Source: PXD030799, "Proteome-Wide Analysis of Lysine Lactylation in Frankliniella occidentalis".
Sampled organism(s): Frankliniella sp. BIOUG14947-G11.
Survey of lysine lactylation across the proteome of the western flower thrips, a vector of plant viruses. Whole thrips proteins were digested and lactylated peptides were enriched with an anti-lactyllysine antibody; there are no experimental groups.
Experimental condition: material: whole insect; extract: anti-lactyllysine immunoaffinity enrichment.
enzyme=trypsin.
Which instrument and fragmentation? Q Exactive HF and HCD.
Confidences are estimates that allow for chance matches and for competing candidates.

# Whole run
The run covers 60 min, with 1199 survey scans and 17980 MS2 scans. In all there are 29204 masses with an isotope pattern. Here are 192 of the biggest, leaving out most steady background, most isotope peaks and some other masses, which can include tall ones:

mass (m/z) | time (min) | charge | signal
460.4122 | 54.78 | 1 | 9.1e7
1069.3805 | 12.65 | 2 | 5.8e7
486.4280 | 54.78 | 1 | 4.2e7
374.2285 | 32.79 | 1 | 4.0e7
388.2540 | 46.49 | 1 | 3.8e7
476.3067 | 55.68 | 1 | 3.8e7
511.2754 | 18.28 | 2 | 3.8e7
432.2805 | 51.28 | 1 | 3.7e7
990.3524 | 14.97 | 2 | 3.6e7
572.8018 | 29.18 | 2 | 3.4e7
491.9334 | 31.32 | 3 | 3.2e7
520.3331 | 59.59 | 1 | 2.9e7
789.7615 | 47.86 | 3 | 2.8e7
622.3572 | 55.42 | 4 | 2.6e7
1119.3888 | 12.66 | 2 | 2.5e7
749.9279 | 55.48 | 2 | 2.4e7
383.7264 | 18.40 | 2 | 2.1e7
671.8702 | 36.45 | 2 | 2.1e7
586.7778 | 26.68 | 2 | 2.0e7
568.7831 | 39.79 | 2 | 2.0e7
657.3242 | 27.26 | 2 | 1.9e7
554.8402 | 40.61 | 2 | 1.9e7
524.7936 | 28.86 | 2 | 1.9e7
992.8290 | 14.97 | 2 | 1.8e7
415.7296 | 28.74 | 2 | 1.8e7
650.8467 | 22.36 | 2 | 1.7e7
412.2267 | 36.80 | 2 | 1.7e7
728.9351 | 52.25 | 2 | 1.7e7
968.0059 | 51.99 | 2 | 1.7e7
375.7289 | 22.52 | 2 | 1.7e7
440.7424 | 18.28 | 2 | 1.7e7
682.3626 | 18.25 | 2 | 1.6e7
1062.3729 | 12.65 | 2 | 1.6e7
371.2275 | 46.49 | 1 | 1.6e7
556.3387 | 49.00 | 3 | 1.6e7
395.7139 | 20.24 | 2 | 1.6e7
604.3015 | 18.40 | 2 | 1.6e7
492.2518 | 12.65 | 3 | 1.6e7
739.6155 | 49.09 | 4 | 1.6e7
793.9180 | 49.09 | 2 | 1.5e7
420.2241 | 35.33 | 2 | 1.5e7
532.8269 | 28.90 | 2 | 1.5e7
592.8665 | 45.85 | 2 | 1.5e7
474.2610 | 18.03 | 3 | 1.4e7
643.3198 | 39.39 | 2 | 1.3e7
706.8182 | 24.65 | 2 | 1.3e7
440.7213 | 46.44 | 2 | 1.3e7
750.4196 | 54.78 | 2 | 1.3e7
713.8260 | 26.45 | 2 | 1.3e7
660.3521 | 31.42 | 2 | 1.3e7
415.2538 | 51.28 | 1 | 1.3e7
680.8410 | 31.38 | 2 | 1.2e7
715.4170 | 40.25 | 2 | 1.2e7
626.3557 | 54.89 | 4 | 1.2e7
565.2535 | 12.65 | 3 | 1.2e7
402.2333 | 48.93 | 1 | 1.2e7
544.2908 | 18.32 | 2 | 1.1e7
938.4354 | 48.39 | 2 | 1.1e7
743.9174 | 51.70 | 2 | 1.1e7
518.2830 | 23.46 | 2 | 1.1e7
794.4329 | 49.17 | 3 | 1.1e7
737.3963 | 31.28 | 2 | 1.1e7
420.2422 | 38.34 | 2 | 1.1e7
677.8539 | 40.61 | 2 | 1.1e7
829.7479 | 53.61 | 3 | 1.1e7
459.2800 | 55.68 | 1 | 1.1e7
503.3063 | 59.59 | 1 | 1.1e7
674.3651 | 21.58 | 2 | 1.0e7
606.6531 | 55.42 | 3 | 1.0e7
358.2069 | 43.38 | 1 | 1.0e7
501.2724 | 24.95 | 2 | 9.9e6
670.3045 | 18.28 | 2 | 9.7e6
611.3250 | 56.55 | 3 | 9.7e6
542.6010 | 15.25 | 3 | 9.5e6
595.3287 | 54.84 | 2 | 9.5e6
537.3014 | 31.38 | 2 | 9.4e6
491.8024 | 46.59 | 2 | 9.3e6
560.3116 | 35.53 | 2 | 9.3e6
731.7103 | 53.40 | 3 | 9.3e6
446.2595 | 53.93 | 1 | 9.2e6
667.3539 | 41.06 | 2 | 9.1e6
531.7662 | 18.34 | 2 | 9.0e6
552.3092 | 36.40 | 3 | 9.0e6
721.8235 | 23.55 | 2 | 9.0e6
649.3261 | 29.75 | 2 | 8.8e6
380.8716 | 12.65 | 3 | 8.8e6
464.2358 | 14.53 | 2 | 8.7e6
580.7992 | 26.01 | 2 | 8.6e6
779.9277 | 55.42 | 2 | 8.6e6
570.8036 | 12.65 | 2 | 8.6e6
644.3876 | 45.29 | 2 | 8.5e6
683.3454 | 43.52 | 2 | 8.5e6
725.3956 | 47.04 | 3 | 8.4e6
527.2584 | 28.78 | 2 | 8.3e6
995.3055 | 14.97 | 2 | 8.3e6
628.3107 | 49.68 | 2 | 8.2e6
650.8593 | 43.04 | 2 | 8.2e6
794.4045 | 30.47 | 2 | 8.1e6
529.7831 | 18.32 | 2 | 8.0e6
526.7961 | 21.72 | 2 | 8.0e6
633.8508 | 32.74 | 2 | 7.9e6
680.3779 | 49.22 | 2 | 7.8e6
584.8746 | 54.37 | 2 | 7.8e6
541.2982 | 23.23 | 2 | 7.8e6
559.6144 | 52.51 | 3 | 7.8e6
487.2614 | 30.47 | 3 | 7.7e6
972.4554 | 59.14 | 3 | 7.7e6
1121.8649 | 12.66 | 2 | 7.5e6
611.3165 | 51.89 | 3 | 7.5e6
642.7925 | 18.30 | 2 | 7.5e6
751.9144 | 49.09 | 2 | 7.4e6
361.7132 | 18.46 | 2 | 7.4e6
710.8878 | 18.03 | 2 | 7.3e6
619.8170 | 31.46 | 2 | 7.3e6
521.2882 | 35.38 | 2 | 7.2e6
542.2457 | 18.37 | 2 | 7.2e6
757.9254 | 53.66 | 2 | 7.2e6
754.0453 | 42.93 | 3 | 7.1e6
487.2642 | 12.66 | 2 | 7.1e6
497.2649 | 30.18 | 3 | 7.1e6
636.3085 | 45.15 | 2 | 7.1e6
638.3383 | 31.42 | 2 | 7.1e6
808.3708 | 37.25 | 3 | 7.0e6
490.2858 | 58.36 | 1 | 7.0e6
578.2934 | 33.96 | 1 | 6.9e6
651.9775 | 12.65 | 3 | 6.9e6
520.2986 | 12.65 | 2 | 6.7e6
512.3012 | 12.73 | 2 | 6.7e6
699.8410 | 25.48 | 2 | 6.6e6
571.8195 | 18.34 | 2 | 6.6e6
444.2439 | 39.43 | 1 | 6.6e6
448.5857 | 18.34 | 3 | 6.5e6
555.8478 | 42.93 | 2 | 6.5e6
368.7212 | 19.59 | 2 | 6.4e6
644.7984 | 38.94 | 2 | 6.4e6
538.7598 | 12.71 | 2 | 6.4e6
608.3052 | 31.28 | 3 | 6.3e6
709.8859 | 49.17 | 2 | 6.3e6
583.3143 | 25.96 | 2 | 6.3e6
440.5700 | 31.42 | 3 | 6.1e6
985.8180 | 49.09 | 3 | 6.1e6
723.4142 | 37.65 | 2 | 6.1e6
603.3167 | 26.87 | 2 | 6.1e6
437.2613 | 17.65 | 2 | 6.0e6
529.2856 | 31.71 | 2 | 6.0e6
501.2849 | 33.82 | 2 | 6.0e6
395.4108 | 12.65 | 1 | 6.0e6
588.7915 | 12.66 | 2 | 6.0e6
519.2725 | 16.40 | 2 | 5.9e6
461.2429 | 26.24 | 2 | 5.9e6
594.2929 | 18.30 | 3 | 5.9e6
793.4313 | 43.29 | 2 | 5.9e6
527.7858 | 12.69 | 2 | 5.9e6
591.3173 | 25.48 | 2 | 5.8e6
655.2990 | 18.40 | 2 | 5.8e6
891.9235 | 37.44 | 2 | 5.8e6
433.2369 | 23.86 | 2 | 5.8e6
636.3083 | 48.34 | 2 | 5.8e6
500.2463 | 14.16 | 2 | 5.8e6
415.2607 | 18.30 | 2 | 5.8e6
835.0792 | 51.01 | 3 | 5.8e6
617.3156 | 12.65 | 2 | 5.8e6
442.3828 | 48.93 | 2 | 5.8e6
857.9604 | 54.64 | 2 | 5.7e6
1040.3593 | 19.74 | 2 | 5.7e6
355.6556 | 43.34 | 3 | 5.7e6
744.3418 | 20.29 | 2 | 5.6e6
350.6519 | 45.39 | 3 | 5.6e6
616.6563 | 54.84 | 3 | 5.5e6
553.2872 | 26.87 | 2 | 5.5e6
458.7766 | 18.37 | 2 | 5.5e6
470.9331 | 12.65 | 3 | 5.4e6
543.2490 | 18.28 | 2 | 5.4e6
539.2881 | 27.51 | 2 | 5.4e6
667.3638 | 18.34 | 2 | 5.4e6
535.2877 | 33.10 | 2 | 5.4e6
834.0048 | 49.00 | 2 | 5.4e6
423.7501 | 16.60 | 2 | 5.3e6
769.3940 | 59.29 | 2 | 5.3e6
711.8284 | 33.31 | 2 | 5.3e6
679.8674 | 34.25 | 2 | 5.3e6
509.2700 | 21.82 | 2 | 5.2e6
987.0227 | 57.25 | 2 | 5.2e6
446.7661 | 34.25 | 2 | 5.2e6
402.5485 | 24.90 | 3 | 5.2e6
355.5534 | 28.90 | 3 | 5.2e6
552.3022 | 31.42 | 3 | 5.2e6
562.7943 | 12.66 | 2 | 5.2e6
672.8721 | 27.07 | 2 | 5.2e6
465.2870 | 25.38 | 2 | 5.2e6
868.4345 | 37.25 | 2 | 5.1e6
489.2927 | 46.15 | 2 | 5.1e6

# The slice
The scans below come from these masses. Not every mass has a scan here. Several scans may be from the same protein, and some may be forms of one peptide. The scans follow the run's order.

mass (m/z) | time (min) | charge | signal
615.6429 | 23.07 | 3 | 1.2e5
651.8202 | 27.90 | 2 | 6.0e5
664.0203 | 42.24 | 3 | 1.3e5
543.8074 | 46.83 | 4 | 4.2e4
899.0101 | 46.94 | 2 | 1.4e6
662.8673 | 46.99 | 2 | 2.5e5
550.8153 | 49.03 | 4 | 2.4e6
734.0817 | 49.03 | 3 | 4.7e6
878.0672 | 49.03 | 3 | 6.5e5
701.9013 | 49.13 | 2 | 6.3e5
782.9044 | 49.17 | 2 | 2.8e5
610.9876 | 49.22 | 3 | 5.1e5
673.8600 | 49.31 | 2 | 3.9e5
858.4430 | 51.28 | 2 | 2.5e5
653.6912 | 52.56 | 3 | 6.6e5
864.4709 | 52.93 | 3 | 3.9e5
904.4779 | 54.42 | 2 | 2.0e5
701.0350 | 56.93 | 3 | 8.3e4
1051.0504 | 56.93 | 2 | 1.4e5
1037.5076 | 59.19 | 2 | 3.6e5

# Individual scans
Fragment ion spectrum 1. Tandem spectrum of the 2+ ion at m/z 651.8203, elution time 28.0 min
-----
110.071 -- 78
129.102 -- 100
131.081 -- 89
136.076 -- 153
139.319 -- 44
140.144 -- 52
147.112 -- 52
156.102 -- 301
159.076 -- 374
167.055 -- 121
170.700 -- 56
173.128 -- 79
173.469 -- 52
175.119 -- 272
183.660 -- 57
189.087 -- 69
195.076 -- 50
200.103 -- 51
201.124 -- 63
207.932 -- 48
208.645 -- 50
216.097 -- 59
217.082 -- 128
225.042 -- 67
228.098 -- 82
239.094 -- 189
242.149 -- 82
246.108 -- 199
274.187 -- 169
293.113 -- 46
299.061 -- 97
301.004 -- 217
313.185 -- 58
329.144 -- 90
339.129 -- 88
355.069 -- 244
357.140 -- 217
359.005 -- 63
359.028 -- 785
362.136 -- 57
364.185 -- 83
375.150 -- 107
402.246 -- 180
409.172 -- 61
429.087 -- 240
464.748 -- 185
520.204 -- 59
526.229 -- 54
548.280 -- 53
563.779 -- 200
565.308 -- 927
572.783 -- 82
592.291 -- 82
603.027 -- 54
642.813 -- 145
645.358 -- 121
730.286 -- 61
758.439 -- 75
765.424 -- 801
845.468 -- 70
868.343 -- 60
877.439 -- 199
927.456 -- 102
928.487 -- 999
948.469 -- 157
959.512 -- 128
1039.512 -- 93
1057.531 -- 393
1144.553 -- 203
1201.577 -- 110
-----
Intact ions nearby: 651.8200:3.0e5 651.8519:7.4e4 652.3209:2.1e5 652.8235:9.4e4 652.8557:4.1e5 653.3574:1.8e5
Peptide call: TGSEYK[Lactyl]YQVR (confidence 90%)
Protein: Vitellogenin-1 (LOC113202497, A0A6J1RUH2, Frankliniella occidentalis)
Fragment assignments: 175.119 (y(1)), 274.187 (y(2)), 402.246 (y(3)), 565.308 (y(4)), 765.424 (y(5)), 928.487 (y(6)), 464.748 (y(6)^2), 1057.531 (y(7)), 1144.553 (y(8)), 572.783 (y(8)^2), 1201.577 (y(9)), 159.076 (b(2)), 246.108 (b(3)), 375.150 (b(4)), 548.280 (y(4)-17), 1039.512 (y(7)-18), 563.779 (y(8)-18^2), 592.291 (y(9)-18^2), 228.098 (b(3)-18), 357.140 (b(4)-18), 520.204 (b(5)-18), 131.081 (a(2)), 642.813 (prec-18^2), 189.087 (int. SE-28), 217.082 (int. SE), 293.113 (int. EY), 364.185 (int. YK[Lactyl]), 136.076 (immonium Y)

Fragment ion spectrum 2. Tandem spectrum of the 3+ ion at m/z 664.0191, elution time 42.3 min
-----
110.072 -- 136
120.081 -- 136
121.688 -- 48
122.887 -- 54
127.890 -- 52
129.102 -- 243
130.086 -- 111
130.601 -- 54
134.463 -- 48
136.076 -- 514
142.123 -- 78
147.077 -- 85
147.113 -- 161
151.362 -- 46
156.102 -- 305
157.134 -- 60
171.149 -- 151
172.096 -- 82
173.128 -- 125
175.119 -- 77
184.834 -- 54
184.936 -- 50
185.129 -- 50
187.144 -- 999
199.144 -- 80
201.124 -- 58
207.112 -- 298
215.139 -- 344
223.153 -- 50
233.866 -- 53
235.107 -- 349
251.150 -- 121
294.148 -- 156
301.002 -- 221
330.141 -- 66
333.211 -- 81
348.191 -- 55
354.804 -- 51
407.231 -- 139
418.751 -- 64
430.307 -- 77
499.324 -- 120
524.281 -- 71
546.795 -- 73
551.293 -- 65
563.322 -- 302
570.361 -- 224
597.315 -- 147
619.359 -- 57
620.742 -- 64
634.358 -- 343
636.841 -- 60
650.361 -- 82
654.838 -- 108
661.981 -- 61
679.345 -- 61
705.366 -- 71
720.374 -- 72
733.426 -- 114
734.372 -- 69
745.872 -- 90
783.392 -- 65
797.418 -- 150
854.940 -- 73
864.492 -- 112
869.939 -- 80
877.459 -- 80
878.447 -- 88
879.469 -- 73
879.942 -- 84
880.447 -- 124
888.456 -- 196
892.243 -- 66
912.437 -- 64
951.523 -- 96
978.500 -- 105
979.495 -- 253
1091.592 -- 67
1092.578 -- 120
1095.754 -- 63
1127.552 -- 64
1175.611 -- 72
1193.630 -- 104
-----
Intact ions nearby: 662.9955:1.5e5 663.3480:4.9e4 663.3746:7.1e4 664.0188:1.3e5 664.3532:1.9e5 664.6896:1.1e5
Peptide call: TLTALHQVSNQYAGVLM[Oxidation]K (confidence 99%)
Protein: Vitellogenin-1 (LOC113202497, A0A6J1RUH2, Frankliniella occidentalis)
Fragment assignments: 147.113 (y(1)), 294.148 (y(2)), 407.231 (y(3)), 563.322 (y(5)), 634.358 (y(6)), 797.418 (y(7)), 745.872 (y(13)^2), 888.456 (y(16)^2), 215.139 (b(2)), 864.492 (b(8)), 951.523 (b(9)), 1193.630 (b(11)), 597.315 (b(11)^2), 129.102 (y(1)-18), 130.086 (y(1)-17), 499.324 (y(5)-64), 570.361 (y(6)-64), 733.426 (y(7)-64), 879.942 (y(16)-17^2), 619.359 (b(6)-18), 524.281 (b(10)-18^2), 1175.611 (b(11)-18), 705.366 (b(13)-18^2), 187.144 (a(2)), 157.134 (int. AL-28), 185.129 (int. AL), 207.112 (int. YA-28), 223.153 (int. LH-28), 235.107 (int. YA), 251.150 (int. LH), 330.141 (int. SNQ), 110.072 (immonium H), 136.076 (immonium Y), 880.447 (y(16)-17^2 M+1)

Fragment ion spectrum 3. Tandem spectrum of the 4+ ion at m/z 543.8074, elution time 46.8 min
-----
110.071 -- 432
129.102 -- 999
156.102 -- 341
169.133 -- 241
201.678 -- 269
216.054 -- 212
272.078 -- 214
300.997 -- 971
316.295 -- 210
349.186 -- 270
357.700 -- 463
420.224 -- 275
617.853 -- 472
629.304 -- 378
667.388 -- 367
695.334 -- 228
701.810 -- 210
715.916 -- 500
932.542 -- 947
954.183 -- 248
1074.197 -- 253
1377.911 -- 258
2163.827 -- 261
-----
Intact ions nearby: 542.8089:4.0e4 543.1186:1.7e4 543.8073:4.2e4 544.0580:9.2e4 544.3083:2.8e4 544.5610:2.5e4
Peptide call: LSYHQLPVSSKPFEIK[Carboxymethyl]LK (confidence 35%)
Protein: Vitellogenin-1 (LOC113202497, A0A6J1RUH2, Frankliniella occidentalis), if the peptide is right
Fragment assignments: 932.542 (y(7)), 617.853 (y(10)^2), 667.388 (y(11)^2), 715.916 (y(12)^2), 629.304 (b(5)), 420.224 (b(7)^2), 129.102 (y(1)-18), 110.071 (immonium H)

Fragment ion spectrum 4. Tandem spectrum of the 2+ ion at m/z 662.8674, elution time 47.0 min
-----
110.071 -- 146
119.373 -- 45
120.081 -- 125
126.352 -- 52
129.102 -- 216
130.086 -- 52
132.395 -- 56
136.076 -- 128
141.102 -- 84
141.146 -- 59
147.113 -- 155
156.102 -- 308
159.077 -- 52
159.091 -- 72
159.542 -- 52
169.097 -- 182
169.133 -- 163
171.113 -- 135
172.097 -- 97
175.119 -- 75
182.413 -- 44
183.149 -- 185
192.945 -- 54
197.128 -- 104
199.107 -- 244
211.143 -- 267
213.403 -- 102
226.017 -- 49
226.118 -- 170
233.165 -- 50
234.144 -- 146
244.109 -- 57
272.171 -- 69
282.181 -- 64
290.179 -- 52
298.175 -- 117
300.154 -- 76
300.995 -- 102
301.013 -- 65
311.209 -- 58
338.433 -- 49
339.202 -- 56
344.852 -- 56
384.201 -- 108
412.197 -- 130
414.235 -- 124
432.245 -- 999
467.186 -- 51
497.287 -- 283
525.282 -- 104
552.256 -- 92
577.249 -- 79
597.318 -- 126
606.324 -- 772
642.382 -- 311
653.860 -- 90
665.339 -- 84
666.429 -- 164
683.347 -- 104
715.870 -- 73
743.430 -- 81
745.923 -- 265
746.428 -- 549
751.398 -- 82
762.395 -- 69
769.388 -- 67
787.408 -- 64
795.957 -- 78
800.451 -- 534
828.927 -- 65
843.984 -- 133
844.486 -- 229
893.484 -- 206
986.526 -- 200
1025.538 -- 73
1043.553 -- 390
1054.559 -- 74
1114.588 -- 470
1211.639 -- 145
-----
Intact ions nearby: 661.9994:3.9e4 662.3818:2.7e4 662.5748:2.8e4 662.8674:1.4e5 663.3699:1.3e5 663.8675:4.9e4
Peptide call: LPAGWGTPIPTSK (confidence 99%)
Protein: Vitellogenin-1 (LOC113202497, A0A6J1RUH2, Frankliniella occidentalis)
Fragment assignments: 147.113 (y(1)), 234.144 (y(2)), 432.245 (y(4)), 642.382 (y(6)), 743.430 (y(7)), 800.451 (y(8)), 986.526 (y(9)), 1043.553 (y(10)), 1114.588 (y(11)), 1211.639 (y(12)), 606.324 (y(12)^2), 211.143 (b(2)), 282.181 (b(3)), 339.202 (b(4)), 525.282 (b(5)), 683.347 (b(7)), 893.484 (b(9)), 129.102 (y(1)-18), 130.086 (y(1)-17), 414.235 (y(4)-18), 1025.538 (y(10)-18), 597.318 (y(12)-18^2), 665.339 (b(7)-18), 762.395 (b(8)-18), 183.149 (a(2)), 311.209 (a(4)), 497.287 (a(5)), 653.860 (prec-18^2), 141.102 (int. PA-28), 159.077 (int. GT), 169.097 (int. PA), 171.113 (int. TP-28), 199.107 (int. TP), 226.118 (int. PAG), 244.109 (int. GW), 412.197 (int. PAGW), 159.091 (immonium W)

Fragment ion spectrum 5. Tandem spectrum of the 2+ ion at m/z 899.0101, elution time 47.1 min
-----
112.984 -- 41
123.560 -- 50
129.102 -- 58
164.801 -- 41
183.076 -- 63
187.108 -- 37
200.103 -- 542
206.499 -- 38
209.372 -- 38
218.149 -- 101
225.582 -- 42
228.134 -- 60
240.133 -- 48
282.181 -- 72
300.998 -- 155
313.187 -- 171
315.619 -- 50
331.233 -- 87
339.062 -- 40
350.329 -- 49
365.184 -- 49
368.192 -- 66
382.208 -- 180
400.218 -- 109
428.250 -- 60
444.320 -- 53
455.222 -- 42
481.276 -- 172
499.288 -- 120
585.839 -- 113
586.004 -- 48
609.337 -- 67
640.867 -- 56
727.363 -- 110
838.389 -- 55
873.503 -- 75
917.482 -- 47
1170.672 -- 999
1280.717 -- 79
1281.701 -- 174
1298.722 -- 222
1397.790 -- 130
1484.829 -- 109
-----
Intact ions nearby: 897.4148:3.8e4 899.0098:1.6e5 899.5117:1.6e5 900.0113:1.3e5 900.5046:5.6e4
Peptide call: AQLSVQPK[Lactyl]SENVLIAK (confidence 90%)
Protein: Vitellogenin-1 (LOC113202497, A0A6J1RUH2, Frankliniella occidentalis)
Fragment assignments: 218.149 (y(2)), 331.233 (y(3)), 444.320 (y(4)), 873.503 (y(8)), 1170.672 (y(10)), 585.839 (y(10)^2), 1298.722 (y(11)), 1397.790 (y(12)), 1484.829 (y(13)), 200.103 (b(2)), 313.187 (b(3)), 400.218 (b(4)), 499.288 (b(5)), 129.102 (y(1)-18), 428.250 (y(8)-18^2), 1280.717 (y(11)-18), 1281.701 (y(11)-17), 640.867 (y(11)-18^2), 183.076 (b(2)-17), 382.208 (b(4)-18), 481.276 (b(5)-18), 609.337 (b(6)-18), 187.108 (int. SV), 228.134 (int. VQ), 727.363 (int. PK[Lactyl]SENV)

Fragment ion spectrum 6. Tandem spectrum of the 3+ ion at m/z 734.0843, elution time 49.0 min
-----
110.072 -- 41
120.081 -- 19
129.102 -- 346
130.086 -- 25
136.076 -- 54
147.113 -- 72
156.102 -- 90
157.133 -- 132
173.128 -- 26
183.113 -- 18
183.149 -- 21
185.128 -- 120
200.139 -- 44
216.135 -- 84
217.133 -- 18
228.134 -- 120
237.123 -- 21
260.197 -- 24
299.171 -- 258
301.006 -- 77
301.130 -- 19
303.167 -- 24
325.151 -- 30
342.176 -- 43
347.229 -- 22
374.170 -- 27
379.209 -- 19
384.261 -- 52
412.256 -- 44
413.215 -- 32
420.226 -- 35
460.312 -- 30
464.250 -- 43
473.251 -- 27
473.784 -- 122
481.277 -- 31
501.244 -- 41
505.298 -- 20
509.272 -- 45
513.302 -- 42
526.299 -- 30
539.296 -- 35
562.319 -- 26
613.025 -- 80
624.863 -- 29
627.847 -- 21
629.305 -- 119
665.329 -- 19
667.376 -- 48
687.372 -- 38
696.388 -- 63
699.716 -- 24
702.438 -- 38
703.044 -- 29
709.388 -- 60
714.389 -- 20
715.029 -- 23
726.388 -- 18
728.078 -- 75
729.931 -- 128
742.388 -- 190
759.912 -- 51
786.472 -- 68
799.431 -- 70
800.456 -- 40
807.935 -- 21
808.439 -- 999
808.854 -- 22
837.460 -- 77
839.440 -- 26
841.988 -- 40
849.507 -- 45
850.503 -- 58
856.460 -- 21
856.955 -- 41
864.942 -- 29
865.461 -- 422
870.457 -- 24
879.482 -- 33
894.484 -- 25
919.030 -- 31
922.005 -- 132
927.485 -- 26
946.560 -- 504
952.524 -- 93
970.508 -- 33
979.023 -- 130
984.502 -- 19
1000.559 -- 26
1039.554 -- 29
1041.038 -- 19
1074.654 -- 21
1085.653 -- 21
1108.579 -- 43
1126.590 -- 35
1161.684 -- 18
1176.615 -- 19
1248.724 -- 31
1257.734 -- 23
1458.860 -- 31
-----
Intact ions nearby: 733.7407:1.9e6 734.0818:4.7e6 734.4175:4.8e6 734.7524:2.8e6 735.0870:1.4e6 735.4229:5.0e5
Peptide call: LSYHQLPISSKPFEIK[Lactyl]LK (confidence 90%)
Protein: a variant or close relative of Vitellogenin-1 (LOC113202497, A0A6J1RUH2, Frankliniella occidentalis)
Fragment assignments: 147.113 (y(1)), 260.197 (y(2)), 460.312 (y(3)), 702.438 (y(5)), 849.507 (y(6)), 946.560 (y(7)), 473.784 (y(7)^2), 1074.654 (y(8)), 1161.684 (y(9)), 1248.724 (y(10)), 624.863 (y(10)^2), 1458.860 (y(12)), 729.931 (y(12)^2), 786.472 (y(13)^2), 850.503 (y(14)^2), 919.030 (y(15)^2), 613.025 (y(15)^3), 1000.559 (y(16)^2), 667.376 (y(16)^3), 696.388 (y(17)^3), 501.244 (b(4)), 629.305 (b(5)), 742.388 (b(6)), 839.440 (b(7)), 420.226 (b(7)^2), 952.524 (b(8)), 1039.554 (b(9)), 1126.590 (b(10)), 627.847 (b(11)^2), 129.102 (y(1)-18), 130.086 (y(1)-17), 841.988 (y(14)-17^2), 183.113 (b(2)-18), 1108.579 (b(10)-18), 173.128 (a(2)), 473.251 (a(4)), 714.389 (a(6)), 728.078 (prec-18^3), 303.167 (int. SSK), 374.170 (int. PFE), 379.209 (int. HQL), 513.302 (int. PISSK), 687.372 (int. PFEIK[Lactyl]), 800.456 (int. PFEIK[Lactyl]L), 110.072 (immonium H), 120.081 (immonium F), 136.076 (immonium Y)

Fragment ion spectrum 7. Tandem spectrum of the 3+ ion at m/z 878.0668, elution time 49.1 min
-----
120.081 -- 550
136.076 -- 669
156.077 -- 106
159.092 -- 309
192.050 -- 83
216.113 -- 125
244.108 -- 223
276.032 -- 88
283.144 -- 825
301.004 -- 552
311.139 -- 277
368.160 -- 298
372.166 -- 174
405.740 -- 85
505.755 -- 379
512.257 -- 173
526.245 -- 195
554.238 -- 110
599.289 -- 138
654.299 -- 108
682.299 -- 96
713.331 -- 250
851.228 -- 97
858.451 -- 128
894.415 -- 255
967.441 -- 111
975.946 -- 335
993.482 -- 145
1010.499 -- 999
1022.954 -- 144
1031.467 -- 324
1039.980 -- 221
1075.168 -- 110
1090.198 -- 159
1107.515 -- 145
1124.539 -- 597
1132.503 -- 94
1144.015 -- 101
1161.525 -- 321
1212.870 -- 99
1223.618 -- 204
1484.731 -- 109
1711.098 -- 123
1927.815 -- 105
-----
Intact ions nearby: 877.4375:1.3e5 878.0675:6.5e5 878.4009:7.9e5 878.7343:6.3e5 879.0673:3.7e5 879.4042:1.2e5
Peptide call: YFGWQYSSENFVNPK[Lactyl]NSHNNK (confidence 90%)
Protein: a variant or close relative of Vitellogenin-1 (LOC113202497, A0A6J1RUH2, Frankliniella occidentalis)
Fragment assignments: 512.257 (y(4)), 599.289 (y(5)), 713.331 (y(6)), 1010.499 (y(8)), 505.755 (y(8)^2), 1124.539 (y(9)), 1223.618 (y(10)), 1484.731 (y(12)), 894.415 (y(15)^2), 975.946 (y(16)^2), 1039.980 (y(17)^2), 1161.525 (y(19)^2), 311.139 (b(2)), 368.160 (b(3)), 554.238 (b(4)), 682.299 (b(5)), 993.482 (y(8)-17), 1107.515 (y(9)-17), 967.441 (y(16)-17^2), 1031.467 (y(17)-17^2), 283.144 (a(2)), 526.245 (a(4)), 654.299 (a(5)), 216.113 (int. GW-28), 244.108 (int. GW), 372.166 (int. GWQ), 120.081 (immonium F), 136.076 (immonium Y), 159.092 (immonium W)

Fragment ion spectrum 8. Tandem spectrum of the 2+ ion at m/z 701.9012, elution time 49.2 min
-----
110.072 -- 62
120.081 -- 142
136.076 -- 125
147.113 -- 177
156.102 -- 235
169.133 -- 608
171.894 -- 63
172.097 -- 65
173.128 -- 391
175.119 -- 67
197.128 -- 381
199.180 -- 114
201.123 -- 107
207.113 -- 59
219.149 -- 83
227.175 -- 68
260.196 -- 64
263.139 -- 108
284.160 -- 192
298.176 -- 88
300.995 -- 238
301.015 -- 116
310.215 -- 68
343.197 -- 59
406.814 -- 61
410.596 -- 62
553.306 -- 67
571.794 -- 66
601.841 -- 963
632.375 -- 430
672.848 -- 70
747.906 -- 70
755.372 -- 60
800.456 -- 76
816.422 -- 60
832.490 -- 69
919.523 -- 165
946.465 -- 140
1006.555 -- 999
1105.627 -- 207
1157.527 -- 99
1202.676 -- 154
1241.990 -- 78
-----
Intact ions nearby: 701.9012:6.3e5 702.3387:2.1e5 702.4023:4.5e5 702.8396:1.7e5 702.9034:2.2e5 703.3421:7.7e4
Peptide call: SLPVSSK[Lactyl]PFQIK (confidence 90%)
Protein: a variant or close relative of Vitellogenin-1 (LOC113202497, A0A6J1RUH2, Frankliniella occidentalis)
Fragment assignments: 147.113 (y(1)), 260.196 (y(2)), 632.375 (y(5)), 832.490 (y(6)), 919.523 (y(7)), 1006.555 (y(8)), 1105.627 (y(9)), 1202.676 (y(10)), 601.841 (y(10)^2), 201.123 (b(2)), 298.176 (b(3)), 173.128 (a(2)), 169.133 (int. PV-28), 197.128 (int. PV), 284.160 (int. PVS), 120.081 (immonium F)

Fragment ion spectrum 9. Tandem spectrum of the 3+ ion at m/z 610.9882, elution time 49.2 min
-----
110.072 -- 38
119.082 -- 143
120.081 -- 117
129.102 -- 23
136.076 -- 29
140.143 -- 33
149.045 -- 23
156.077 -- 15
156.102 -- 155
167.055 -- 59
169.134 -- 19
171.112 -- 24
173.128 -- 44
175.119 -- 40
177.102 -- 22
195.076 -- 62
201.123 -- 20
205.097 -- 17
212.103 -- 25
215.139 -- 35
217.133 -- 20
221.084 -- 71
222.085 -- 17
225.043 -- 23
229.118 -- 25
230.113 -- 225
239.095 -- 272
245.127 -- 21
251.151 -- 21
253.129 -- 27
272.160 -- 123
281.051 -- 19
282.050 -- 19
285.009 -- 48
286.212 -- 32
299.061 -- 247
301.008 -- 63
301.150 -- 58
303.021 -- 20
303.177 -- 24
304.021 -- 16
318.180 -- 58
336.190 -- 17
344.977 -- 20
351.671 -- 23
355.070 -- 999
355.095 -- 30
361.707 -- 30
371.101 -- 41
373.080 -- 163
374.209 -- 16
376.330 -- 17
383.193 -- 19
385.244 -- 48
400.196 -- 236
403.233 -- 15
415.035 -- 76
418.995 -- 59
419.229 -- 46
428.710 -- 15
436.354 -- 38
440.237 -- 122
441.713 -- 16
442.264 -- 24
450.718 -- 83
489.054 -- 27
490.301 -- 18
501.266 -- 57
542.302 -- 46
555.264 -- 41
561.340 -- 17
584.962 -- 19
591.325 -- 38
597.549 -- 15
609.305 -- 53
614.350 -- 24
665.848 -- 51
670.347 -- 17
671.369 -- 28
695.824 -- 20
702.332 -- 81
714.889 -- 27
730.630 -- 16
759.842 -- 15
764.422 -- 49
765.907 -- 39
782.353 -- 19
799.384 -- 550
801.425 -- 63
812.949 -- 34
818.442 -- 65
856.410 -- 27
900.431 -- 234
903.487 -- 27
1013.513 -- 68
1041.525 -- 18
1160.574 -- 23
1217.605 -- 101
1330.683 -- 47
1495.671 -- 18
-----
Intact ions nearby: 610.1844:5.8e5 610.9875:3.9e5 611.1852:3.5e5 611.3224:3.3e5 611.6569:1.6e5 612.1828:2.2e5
Peptide call: TQAK[Lactyl]IGFITPFDHQR (confidence 90%)
Protein: a variant or close relative of Vitellogenin-1 (LOC113202497, A0A6J1RUH2, Frankliniella occidentalis)
Fragment assignments: 175.119 (y(1)), 303.177 (y(2)), 440.237 (y(3)), 555.264 (y(4)), 702.332 (y(5)), 351.671 (y(5)^2), 799.384 (y(6)), 400.196 (y(6)^2), 900.431 (y(7)), 450.718 (y(7)^2), 1013.513 (y(8)), 1160.574 (y(9)), 1217.605 (y(10)), 609.305 (y(10)^2), 1330.683 (y(11)), 665.848 (y(11)^2), 765.907 (y(12)^2), 801.425 (y(13)^2), 230.113 (b(2)), 301.150 (b(3)), 501.266 (b(4)), 614.350 (b(5)), 671.369 (b(6)), 336.190 (b(6)^2), 818.442 (b(7)), 782.353 (y(6)-17), 441.713 (y(7)-18^2), 212.103 (b(2)-18), 318.180 (int. IGF), 385.244 (int. AK[Lactyl]I), 419.229 (int. GFIT), 442.264 (int. AK[Lactyl]IG), 110.072 (immonium H), 120.081 (immonium F)

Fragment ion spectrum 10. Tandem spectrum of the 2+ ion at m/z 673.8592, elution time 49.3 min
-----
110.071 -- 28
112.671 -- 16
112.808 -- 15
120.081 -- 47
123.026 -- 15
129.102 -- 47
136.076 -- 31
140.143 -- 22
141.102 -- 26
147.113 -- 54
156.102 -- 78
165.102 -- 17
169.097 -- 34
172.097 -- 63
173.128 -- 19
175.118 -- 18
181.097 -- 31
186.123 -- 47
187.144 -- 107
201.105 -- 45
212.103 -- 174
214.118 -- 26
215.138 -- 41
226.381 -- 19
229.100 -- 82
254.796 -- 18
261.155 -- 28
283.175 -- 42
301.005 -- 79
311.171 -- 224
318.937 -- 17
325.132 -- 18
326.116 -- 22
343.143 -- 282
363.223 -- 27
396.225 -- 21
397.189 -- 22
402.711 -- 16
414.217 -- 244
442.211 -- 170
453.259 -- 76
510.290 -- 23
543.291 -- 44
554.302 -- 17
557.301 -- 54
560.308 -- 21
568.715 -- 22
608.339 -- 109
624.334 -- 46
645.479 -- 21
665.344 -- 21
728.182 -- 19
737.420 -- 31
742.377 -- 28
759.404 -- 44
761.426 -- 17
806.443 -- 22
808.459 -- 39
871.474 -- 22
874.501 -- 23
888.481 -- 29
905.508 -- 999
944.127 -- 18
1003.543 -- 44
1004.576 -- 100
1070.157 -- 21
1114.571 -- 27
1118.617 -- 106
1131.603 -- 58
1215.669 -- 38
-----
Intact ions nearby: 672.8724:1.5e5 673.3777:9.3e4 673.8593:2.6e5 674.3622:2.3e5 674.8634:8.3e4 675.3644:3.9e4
Peptide call: MPNVPTLNFK[Carboxymethyl]K (confidence 70%)
Protein: a variant or close relative of Vitellogenin-1 (LOC113202497, A0A6J1RUH2, Frankliniella occidentalis), if the peptide is right
Fragment assignments: 147.113 (y(1)), 808.459 (y(6)), 905.508 (y(7)), 453.259 (y(7)^2), 1004.576 (y(8)), 1118.617 (y(9)), 1215.669 (y(10)), 608.339 (y(10)^2), 229.100 (b(2)), 343.143 (b(3)), 442.211 (b(4)), 129.102 (y(1)-18), 888.481 (y(7)-17), 325.132 (b(3)-18), 326.116 (b(3)-17), 201.105 (a(2)), 414.217 (a(4)), 665.344 (prec-17^2), 186.123 (int. NV-28), 187.144 (int. TL-28), 212.103 (int. PN), 214.118 (int. NV), 215.138 (int. TL), 311.171 (int. PNV), 759.404 (int. PTLNFK[Carboxymethyl]), 120.081 (immonium F)

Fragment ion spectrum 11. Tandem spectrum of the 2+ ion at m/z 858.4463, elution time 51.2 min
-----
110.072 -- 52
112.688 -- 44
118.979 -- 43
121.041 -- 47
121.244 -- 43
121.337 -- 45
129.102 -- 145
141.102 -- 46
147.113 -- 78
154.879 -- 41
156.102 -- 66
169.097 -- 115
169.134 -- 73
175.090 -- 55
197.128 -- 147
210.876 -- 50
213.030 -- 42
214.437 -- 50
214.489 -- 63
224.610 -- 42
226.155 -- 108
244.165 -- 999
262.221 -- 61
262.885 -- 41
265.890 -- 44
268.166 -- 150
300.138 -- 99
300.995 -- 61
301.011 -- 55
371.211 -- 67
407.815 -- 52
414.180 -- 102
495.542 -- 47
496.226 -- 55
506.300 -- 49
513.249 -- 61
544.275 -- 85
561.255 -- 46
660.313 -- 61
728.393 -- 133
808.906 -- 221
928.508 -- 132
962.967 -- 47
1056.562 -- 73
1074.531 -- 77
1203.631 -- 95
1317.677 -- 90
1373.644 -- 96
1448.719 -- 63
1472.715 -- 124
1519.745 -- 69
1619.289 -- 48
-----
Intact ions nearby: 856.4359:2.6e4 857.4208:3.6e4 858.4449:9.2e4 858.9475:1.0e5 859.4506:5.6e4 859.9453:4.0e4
Peptide call: VPAMNFQK[Lactyl]ALNADPK (confidence 90%)
Protein: a variant or close relative of Vitellogenin-1 (LOC113202497, A0A6J1RUH2, Frankliniella occidentalis)
Fragment assignments: 147.113 (y(1)), 244.165 (y(2)), 544.275 (y(5)), 728.393 (y(7)), 928.508 (y(8)), 1056.562 (y(9)), 1203.631 (y(10)), 1317.677 (y(11)), 1448.719 (y(12)), 1519.745 (y(13)), 808.906 (y(14)^2), 197.128 (b(2)), 268.166 (b(3)), 513.249 (b(5)), 660.313 (b(6)), 1472.715 (b(13)), 129.102 (y(1)-18), 226.155 (y(2)-18), 496.226 (b(5)-17), 169.134 (a(2)), 141.102 (int. PA-28), 169.097 (int. PA), 300.138 (int. PAM), 414.180 (int. PAMN)

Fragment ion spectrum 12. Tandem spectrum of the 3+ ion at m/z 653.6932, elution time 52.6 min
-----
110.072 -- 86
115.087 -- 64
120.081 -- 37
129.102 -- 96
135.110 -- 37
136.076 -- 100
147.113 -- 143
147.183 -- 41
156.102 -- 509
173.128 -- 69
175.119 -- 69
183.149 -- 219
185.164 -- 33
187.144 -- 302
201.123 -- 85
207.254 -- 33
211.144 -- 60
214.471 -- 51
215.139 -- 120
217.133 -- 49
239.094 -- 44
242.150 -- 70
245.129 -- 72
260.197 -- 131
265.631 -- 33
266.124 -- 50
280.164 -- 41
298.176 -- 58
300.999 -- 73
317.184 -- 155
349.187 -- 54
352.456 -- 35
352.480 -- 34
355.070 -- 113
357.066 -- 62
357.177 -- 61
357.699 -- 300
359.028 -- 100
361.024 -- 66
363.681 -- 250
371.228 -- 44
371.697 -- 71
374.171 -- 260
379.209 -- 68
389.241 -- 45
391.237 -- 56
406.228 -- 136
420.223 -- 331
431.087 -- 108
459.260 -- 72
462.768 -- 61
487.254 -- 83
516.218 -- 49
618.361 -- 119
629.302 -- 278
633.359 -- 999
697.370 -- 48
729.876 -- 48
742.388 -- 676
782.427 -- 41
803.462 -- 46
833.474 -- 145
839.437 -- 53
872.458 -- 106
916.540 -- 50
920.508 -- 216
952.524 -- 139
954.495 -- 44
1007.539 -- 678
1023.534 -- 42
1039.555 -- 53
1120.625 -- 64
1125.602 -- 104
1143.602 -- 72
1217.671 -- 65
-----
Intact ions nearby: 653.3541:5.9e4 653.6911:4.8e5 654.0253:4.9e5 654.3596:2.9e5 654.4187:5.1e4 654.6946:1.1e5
Compared with scan 6, this peptide measures about 241.17 Da lighter. Recurring here: scan 6's b(5), b(6), b(7), b(7)^2, b(8), b(9), y(1) and y(2). Shifted by that mass: that scan's y(8) to 833.474 (y(6) here), y(9) to 920.508 (y(7) here), y(10) to 1007.539 (y(8) here), y(12) to 1217.671 (y(10) here).
Peptide call: LSYHQLPISSK[Lactyl]PFEIK (confidence 90%)
Protein: a variant or close relative of Vitellogenin-1 (LOC113202497, A0A6J1RUH2, Frankliniella occidentalis)
Fragment assignments: 147.113 (y(1)), 260.197 (y(2)), 389.241 (y(3)), 633.359 (y(5)), 317.184 (y(5)^2), 833.474 (y(6)), 920.508 (y(7)), 1007.539 (y(8)), 1120.625 (y(9)), 1217.671 (y(10)), 201.123 (b(2)), 629.302 (b(5)), 742.388 (b(6)), 371.697 (b(6)^2), 839.437 (b(7)), 420.223 (b(7)^2), 952.524 (b(8)), 1039.555 (b(9)), 129.102 (y(1)-18), 371.228 (y(3)-18), 173.128 (a(2)), 183.149 (int. LP-28), 211.144 (int. LP), 217.133 (int. PF-28), 242.150 (int. QL), 245.129 (int. PF), 266.124 (int. HQ), 298.176 (int. K[Lactyl]P), 374.171 (int. PFE), 379.209 (int. HQL), 487.254 (int. PFEI), 516.218 (int. SYHQ), 110.072 (immonium H), 120.081 (immonium F), 136.076 (immonium Y)

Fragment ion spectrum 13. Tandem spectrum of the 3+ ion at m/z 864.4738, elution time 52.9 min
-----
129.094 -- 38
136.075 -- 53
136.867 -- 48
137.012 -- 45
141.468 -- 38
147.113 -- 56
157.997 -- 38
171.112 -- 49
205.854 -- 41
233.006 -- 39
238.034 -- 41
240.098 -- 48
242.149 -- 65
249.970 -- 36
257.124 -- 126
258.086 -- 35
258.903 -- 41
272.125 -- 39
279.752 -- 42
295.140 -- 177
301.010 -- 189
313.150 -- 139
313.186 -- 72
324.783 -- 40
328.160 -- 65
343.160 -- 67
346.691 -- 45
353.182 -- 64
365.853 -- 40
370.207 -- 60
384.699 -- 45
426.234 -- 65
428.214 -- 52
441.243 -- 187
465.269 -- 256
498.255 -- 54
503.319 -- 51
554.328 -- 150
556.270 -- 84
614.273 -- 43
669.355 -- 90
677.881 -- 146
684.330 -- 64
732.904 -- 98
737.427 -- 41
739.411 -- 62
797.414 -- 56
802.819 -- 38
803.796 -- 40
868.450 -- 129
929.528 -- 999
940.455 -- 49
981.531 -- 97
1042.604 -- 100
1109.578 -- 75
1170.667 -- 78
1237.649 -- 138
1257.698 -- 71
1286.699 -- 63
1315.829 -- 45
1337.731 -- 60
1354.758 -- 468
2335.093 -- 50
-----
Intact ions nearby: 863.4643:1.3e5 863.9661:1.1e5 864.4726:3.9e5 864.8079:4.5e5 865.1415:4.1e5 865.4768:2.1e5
Peptide call: IAQQIGQELQQPSQIPEK[Lactyl]ATLAK (confidence 90%)
Protein: a variant or close relative of Vitellogenin-1 (LOC113202497, A0A6J1RUH2, Frankliniella occidentalis)
Fragment assignments: 147.113 (y(1)), 503.319 (y(5)), 929.528 (y(8)), 465.269 (y(8)^2), 1042.604 (y(9)), 1170.667 (y(10)), 1257.698 (y(11)), 1354.758 (y(12)), 677.881 (y(12)^2), 313.186 (b(3)), 441.243 (b(4)), 554.328 (b(5)), 739.411 (b(7)), 868.450 (b(8)), 981.531 (b(9)), 1109.578 (b(10)), 1237.649 (b(11)), 1337.731 (y(12)-17), 732.904 (y(13)-18^2), 797.414 (y(14)-17^2), 171.112 (int. IG), 242.149 (int. QI), 257.124 (int. QQ), 295.140 (int. QPS-18), 313.150 (int. QPS), 328.160 (int. AQQ), 370.207 (int. QQI), 426.234 (int. PSQI), 428.214 (int. IGQE), 498.255 (int. PEK[Lactyl]A)

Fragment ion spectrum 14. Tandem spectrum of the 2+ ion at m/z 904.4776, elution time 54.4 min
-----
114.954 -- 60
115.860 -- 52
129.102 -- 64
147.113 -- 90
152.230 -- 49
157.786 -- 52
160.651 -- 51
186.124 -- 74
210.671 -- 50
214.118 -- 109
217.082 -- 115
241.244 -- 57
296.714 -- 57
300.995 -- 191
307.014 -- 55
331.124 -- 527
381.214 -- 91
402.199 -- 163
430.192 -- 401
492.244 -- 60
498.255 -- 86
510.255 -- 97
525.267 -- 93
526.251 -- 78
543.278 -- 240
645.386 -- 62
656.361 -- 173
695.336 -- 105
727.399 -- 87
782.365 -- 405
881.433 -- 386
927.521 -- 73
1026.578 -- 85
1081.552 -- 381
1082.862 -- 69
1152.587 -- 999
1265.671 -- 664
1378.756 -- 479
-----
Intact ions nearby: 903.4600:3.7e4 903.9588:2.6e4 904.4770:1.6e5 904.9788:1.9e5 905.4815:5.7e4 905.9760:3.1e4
Peptide call: SENVLIAK[Lactyl]VSNAEYAK (confidence 90%)
Protein: Vitellogenin-1 (LOC113202497, A0A6J1RUH2, Frankliniella occidentalis)
Fragment assignments: 147.113 (y(1)), 381.214 (y(3)), 510.255 (y(4)), 695.336 (y(6)), 782.365 (y(7)), 881.433 (y(8)), 1081.552 (y(9)), 1152.587 (y(10)), 1265.671 (y(11)), 1378.756 (y(12)), 217.082 (b(2)), 331.124 (b(3)), 430.192 (b(4)), 543.278 (b(5)), 656.361 (b(6)), 727.399 (b(7)), 927.521 (b(8)), 1026.578 (b(9)), 129.102 (y(1)-18), 492.244 (y(4)-18), 525.267 (b(5)-18), 526.251 (b(5)-17), 402.199 (a(4)), 186.124 (int. NV-28), 214.118 (int. NV)

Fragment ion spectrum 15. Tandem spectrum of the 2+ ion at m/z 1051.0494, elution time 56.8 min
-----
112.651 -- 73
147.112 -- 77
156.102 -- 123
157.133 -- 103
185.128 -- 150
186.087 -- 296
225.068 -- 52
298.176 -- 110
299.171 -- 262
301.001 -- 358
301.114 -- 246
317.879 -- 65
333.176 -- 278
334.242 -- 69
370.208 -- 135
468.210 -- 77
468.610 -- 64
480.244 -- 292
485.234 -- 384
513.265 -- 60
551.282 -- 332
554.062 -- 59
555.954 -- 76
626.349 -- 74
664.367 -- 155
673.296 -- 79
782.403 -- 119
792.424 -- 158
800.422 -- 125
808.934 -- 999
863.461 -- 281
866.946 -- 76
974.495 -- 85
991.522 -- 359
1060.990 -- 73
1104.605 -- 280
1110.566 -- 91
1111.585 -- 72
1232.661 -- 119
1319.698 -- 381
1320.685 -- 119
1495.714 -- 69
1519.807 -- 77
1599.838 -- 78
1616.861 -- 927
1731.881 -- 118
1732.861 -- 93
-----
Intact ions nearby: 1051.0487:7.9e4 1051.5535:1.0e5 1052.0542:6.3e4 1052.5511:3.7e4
Peptide call: ALNADPK[Lactyl]SQIQAQIAFGEK (confidence 90%)
Protein: a variant or close relative of Vitellogenin-1 (LOC113202497, A0A6J1RUH2, Frankliniella occidentalis)
Fragment assignments: 147.112 (y(1)), 333.176 (y(3)), 480.244 (y(4)), 551.282 (y(5)), 664.367 (y(6)), 792.424 (y(7)), 863.461 (y(8)), 991.522 (y(9)), 1104.605 (y(10)), 1232.661 (y(11)), 1319.698 (y(12)), 1519.807 (y(13)), 1616.861 (y(14)), 808.934 (y(14)^2), 1731.881 (y(15)), 185.128 (b(2)), 299.171 (b(3)), 370.208 (b(4)), 485.234 (b(5)), 782.403 (b(7)), 974.495 (y(9)-17), 1599.838 (y(14)-17), 800.422 (y(14)-17^2), 468.210 (b(5)-17), 157.133 (a(2)), 186.087 (int. NA), 298.176 (int. PK[Lactyl]), 301.114 (int. NAD), 513.265 (int. PK[Lactyl]SQ), 626.349 (int. PK[Lactyl]SQI)

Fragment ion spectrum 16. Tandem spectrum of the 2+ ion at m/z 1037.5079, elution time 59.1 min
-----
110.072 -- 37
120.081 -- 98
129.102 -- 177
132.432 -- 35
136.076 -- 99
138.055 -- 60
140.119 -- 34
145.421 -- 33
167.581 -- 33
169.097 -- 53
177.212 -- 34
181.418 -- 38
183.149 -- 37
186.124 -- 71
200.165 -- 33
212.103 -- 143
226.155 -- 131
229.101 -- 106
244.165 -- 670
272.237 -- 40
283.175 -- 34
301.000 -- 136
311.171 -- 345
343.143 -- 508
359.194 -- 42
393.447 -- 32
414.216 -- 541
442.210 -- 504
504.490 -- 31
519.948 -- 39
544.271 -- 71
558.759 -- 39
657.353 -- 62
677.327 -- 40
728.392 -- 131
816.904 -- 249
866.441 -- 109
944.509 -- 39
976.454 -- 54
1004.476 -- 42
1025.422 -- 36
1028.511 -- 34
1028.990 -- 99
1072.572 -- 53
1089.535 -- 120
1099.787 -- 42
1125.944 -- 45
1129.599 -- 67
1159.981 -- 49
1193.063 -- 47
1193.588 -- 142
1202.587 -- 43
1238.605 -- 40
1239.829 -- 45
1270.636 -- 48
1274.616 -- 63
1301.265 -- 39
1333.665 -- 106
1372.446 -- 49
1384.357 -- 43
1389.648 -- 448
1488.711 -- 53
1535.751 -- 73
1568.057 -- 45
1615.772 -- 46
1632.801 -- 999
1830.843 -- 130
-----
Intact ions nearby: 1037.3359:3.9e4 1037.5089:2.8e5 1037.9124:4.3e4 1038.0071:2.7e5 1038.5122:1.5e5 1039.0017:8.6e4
Relative to scan 11, this peptide measures about 358.12 Da heavier. Recurring here: scan 11's y(2), y(5) and y(7). Shifted by that mass: that scan's b(13) to 1830.843 (b(16) here).
Peptide call: MPNVPAM[Oxidation]NFQK[Lactyl]ALNADPK (confidence 60%)
Protein: a variant or close relative of Vitellogenin-1 (LOC113202497, A0A6J1RUH2, Frankliniella occidentalis), if the peptide is right
Fragment assignments: 244.165 (y(2)), 359.194 (y(3)), 544.271 (y(5)), 657.353 (y(6)), 728.392 (y(7)), 1535.751 (y(13)), 1632.801 (y(14)), 816.904 (y(14)^2), 866.441 (y(15)^2), 229.101 (b(2)), 343.143 (b(3)), 442.210 (b(4)), 1830.843 (b(16)), 129.102 (y(1)-18), 226.155 (y(2)-18), 1615.772 (y(14)-17), 414.216 (a(4)), 1028.990 (prec-17^2), 169.097 (int. PA), 212.103 (int. PN), 311.171 (int. PNV), 120.081 (immonium F)

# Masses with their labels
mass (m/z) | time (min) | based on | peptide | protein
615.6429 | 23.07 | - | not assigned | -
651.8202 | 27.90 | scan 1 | TGSEYK[Lactyl]YQVR | Vitellogenin-1 (A0A6J1RUH2)
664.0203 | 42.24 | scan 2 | TLTALHQVSNQYAGVLM[Oxidation]K | Vitellogenin-1 (A0A6J1RUH2)
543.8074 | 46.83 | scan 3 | LSYHQLPVSSKPFEIK[Carboxymethyl]LK (only a guess) | Vitellogenin-1 (A0A6J1RUH2), if the peptide is right
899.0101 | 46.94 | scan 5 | AQLSVQPK[Lactyl]SENVLIAK | Vitellogenin-1 (A0A6J1RUH2)
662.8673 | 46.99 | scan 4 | LPAGWGTPIPTSK | Vitellogenin-1 (A0A6J1RUH2)
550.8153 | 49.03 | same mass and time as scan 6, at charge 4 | LSYHQLPISSKPFEIK[Lactyl]LK | a variant or close relative of Vitellogenin-1 (A0A6J1RUH2)
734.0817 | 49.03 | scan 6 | LSYHQLPISSKPFEIK[Lactyl]LK | a variant or close relative of Vitellogenin-1 (A0A6J1RUH2)
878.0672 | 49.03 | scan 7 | YFGWQYSSENFVNPK[Lactyl]NSHNNK | a variant or close relative of Vitellogenin-1 (A0A6J1RUH2)
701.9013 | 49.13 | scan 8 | SLPVSSK[Lactyl]PFQIK | a variant or close relative of Vitellogenin-1 (A0A6J1RUH2)
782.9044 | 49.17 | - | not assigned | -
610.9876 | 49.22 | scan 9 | TQAK[Lactyl]IGFITPFDHQR | a variant or close relative of Vitellogenin-1 (A0A6J1RUH2)
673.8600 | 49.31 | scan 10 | MPNVPTLNFK[Carboxymethyl]K (uncertain) | a variant or close relative of Vitellogenin-1 (A0A6J1RUH2), if the peptide is right
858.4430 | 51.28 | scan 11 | VPAMNFQK[Lactyl]ALNADPK | a variant or close relative of Vitellogenin-1 (A0A6J1RUH2)
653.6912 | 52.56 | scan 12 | LSYHQLPISSK[Lactyl]PFEIK | a variant or close relative of Vitellogenin-1 (A0A6J1RUH2)
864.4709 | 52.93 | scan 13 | IAQQIGQELQQPSQIPEK[Lactyl]ATLAK | a variant or close relative of Vitellogenin-1 (A0A6J1RUH2)
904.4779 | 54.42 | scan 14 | SENVLIAK[Lactyl]VSNAEYAK | Vitellogenin-1 (A0A6J1RUH2)
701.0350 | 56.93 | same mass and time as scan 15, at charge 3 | ALNADPK[Lactyl]SQIQAQIAFGEK | a variant or close relative of Vitellogenin-1 (A0A6J1RUH2)
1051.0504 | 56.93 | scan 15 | ALNADPK[Lactyl]SQIQAQIAFGEK | a variant or close relative of Vitellogenin-1 (A0A6J1RUH2)
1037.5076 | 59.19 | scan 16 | MPNVPAM[Oxidation]NFQK[Lactyl]ALNADPK (uncertain) | a variant or close relative of Vitellogenin-1 (A0A6J1RUH2), if the peptide is right

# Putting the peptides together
- Scans 1, 2, 4, 5, 6, 7, 8, 9, 11, 12, 13, 14 and 15: 13 peptides of Vitellogenin-1 (LOC113202497, A0A6J1RUH2, Frankliniella occidentalis) or of its close relatives. Scans 3, 10 and 16 may belong here too.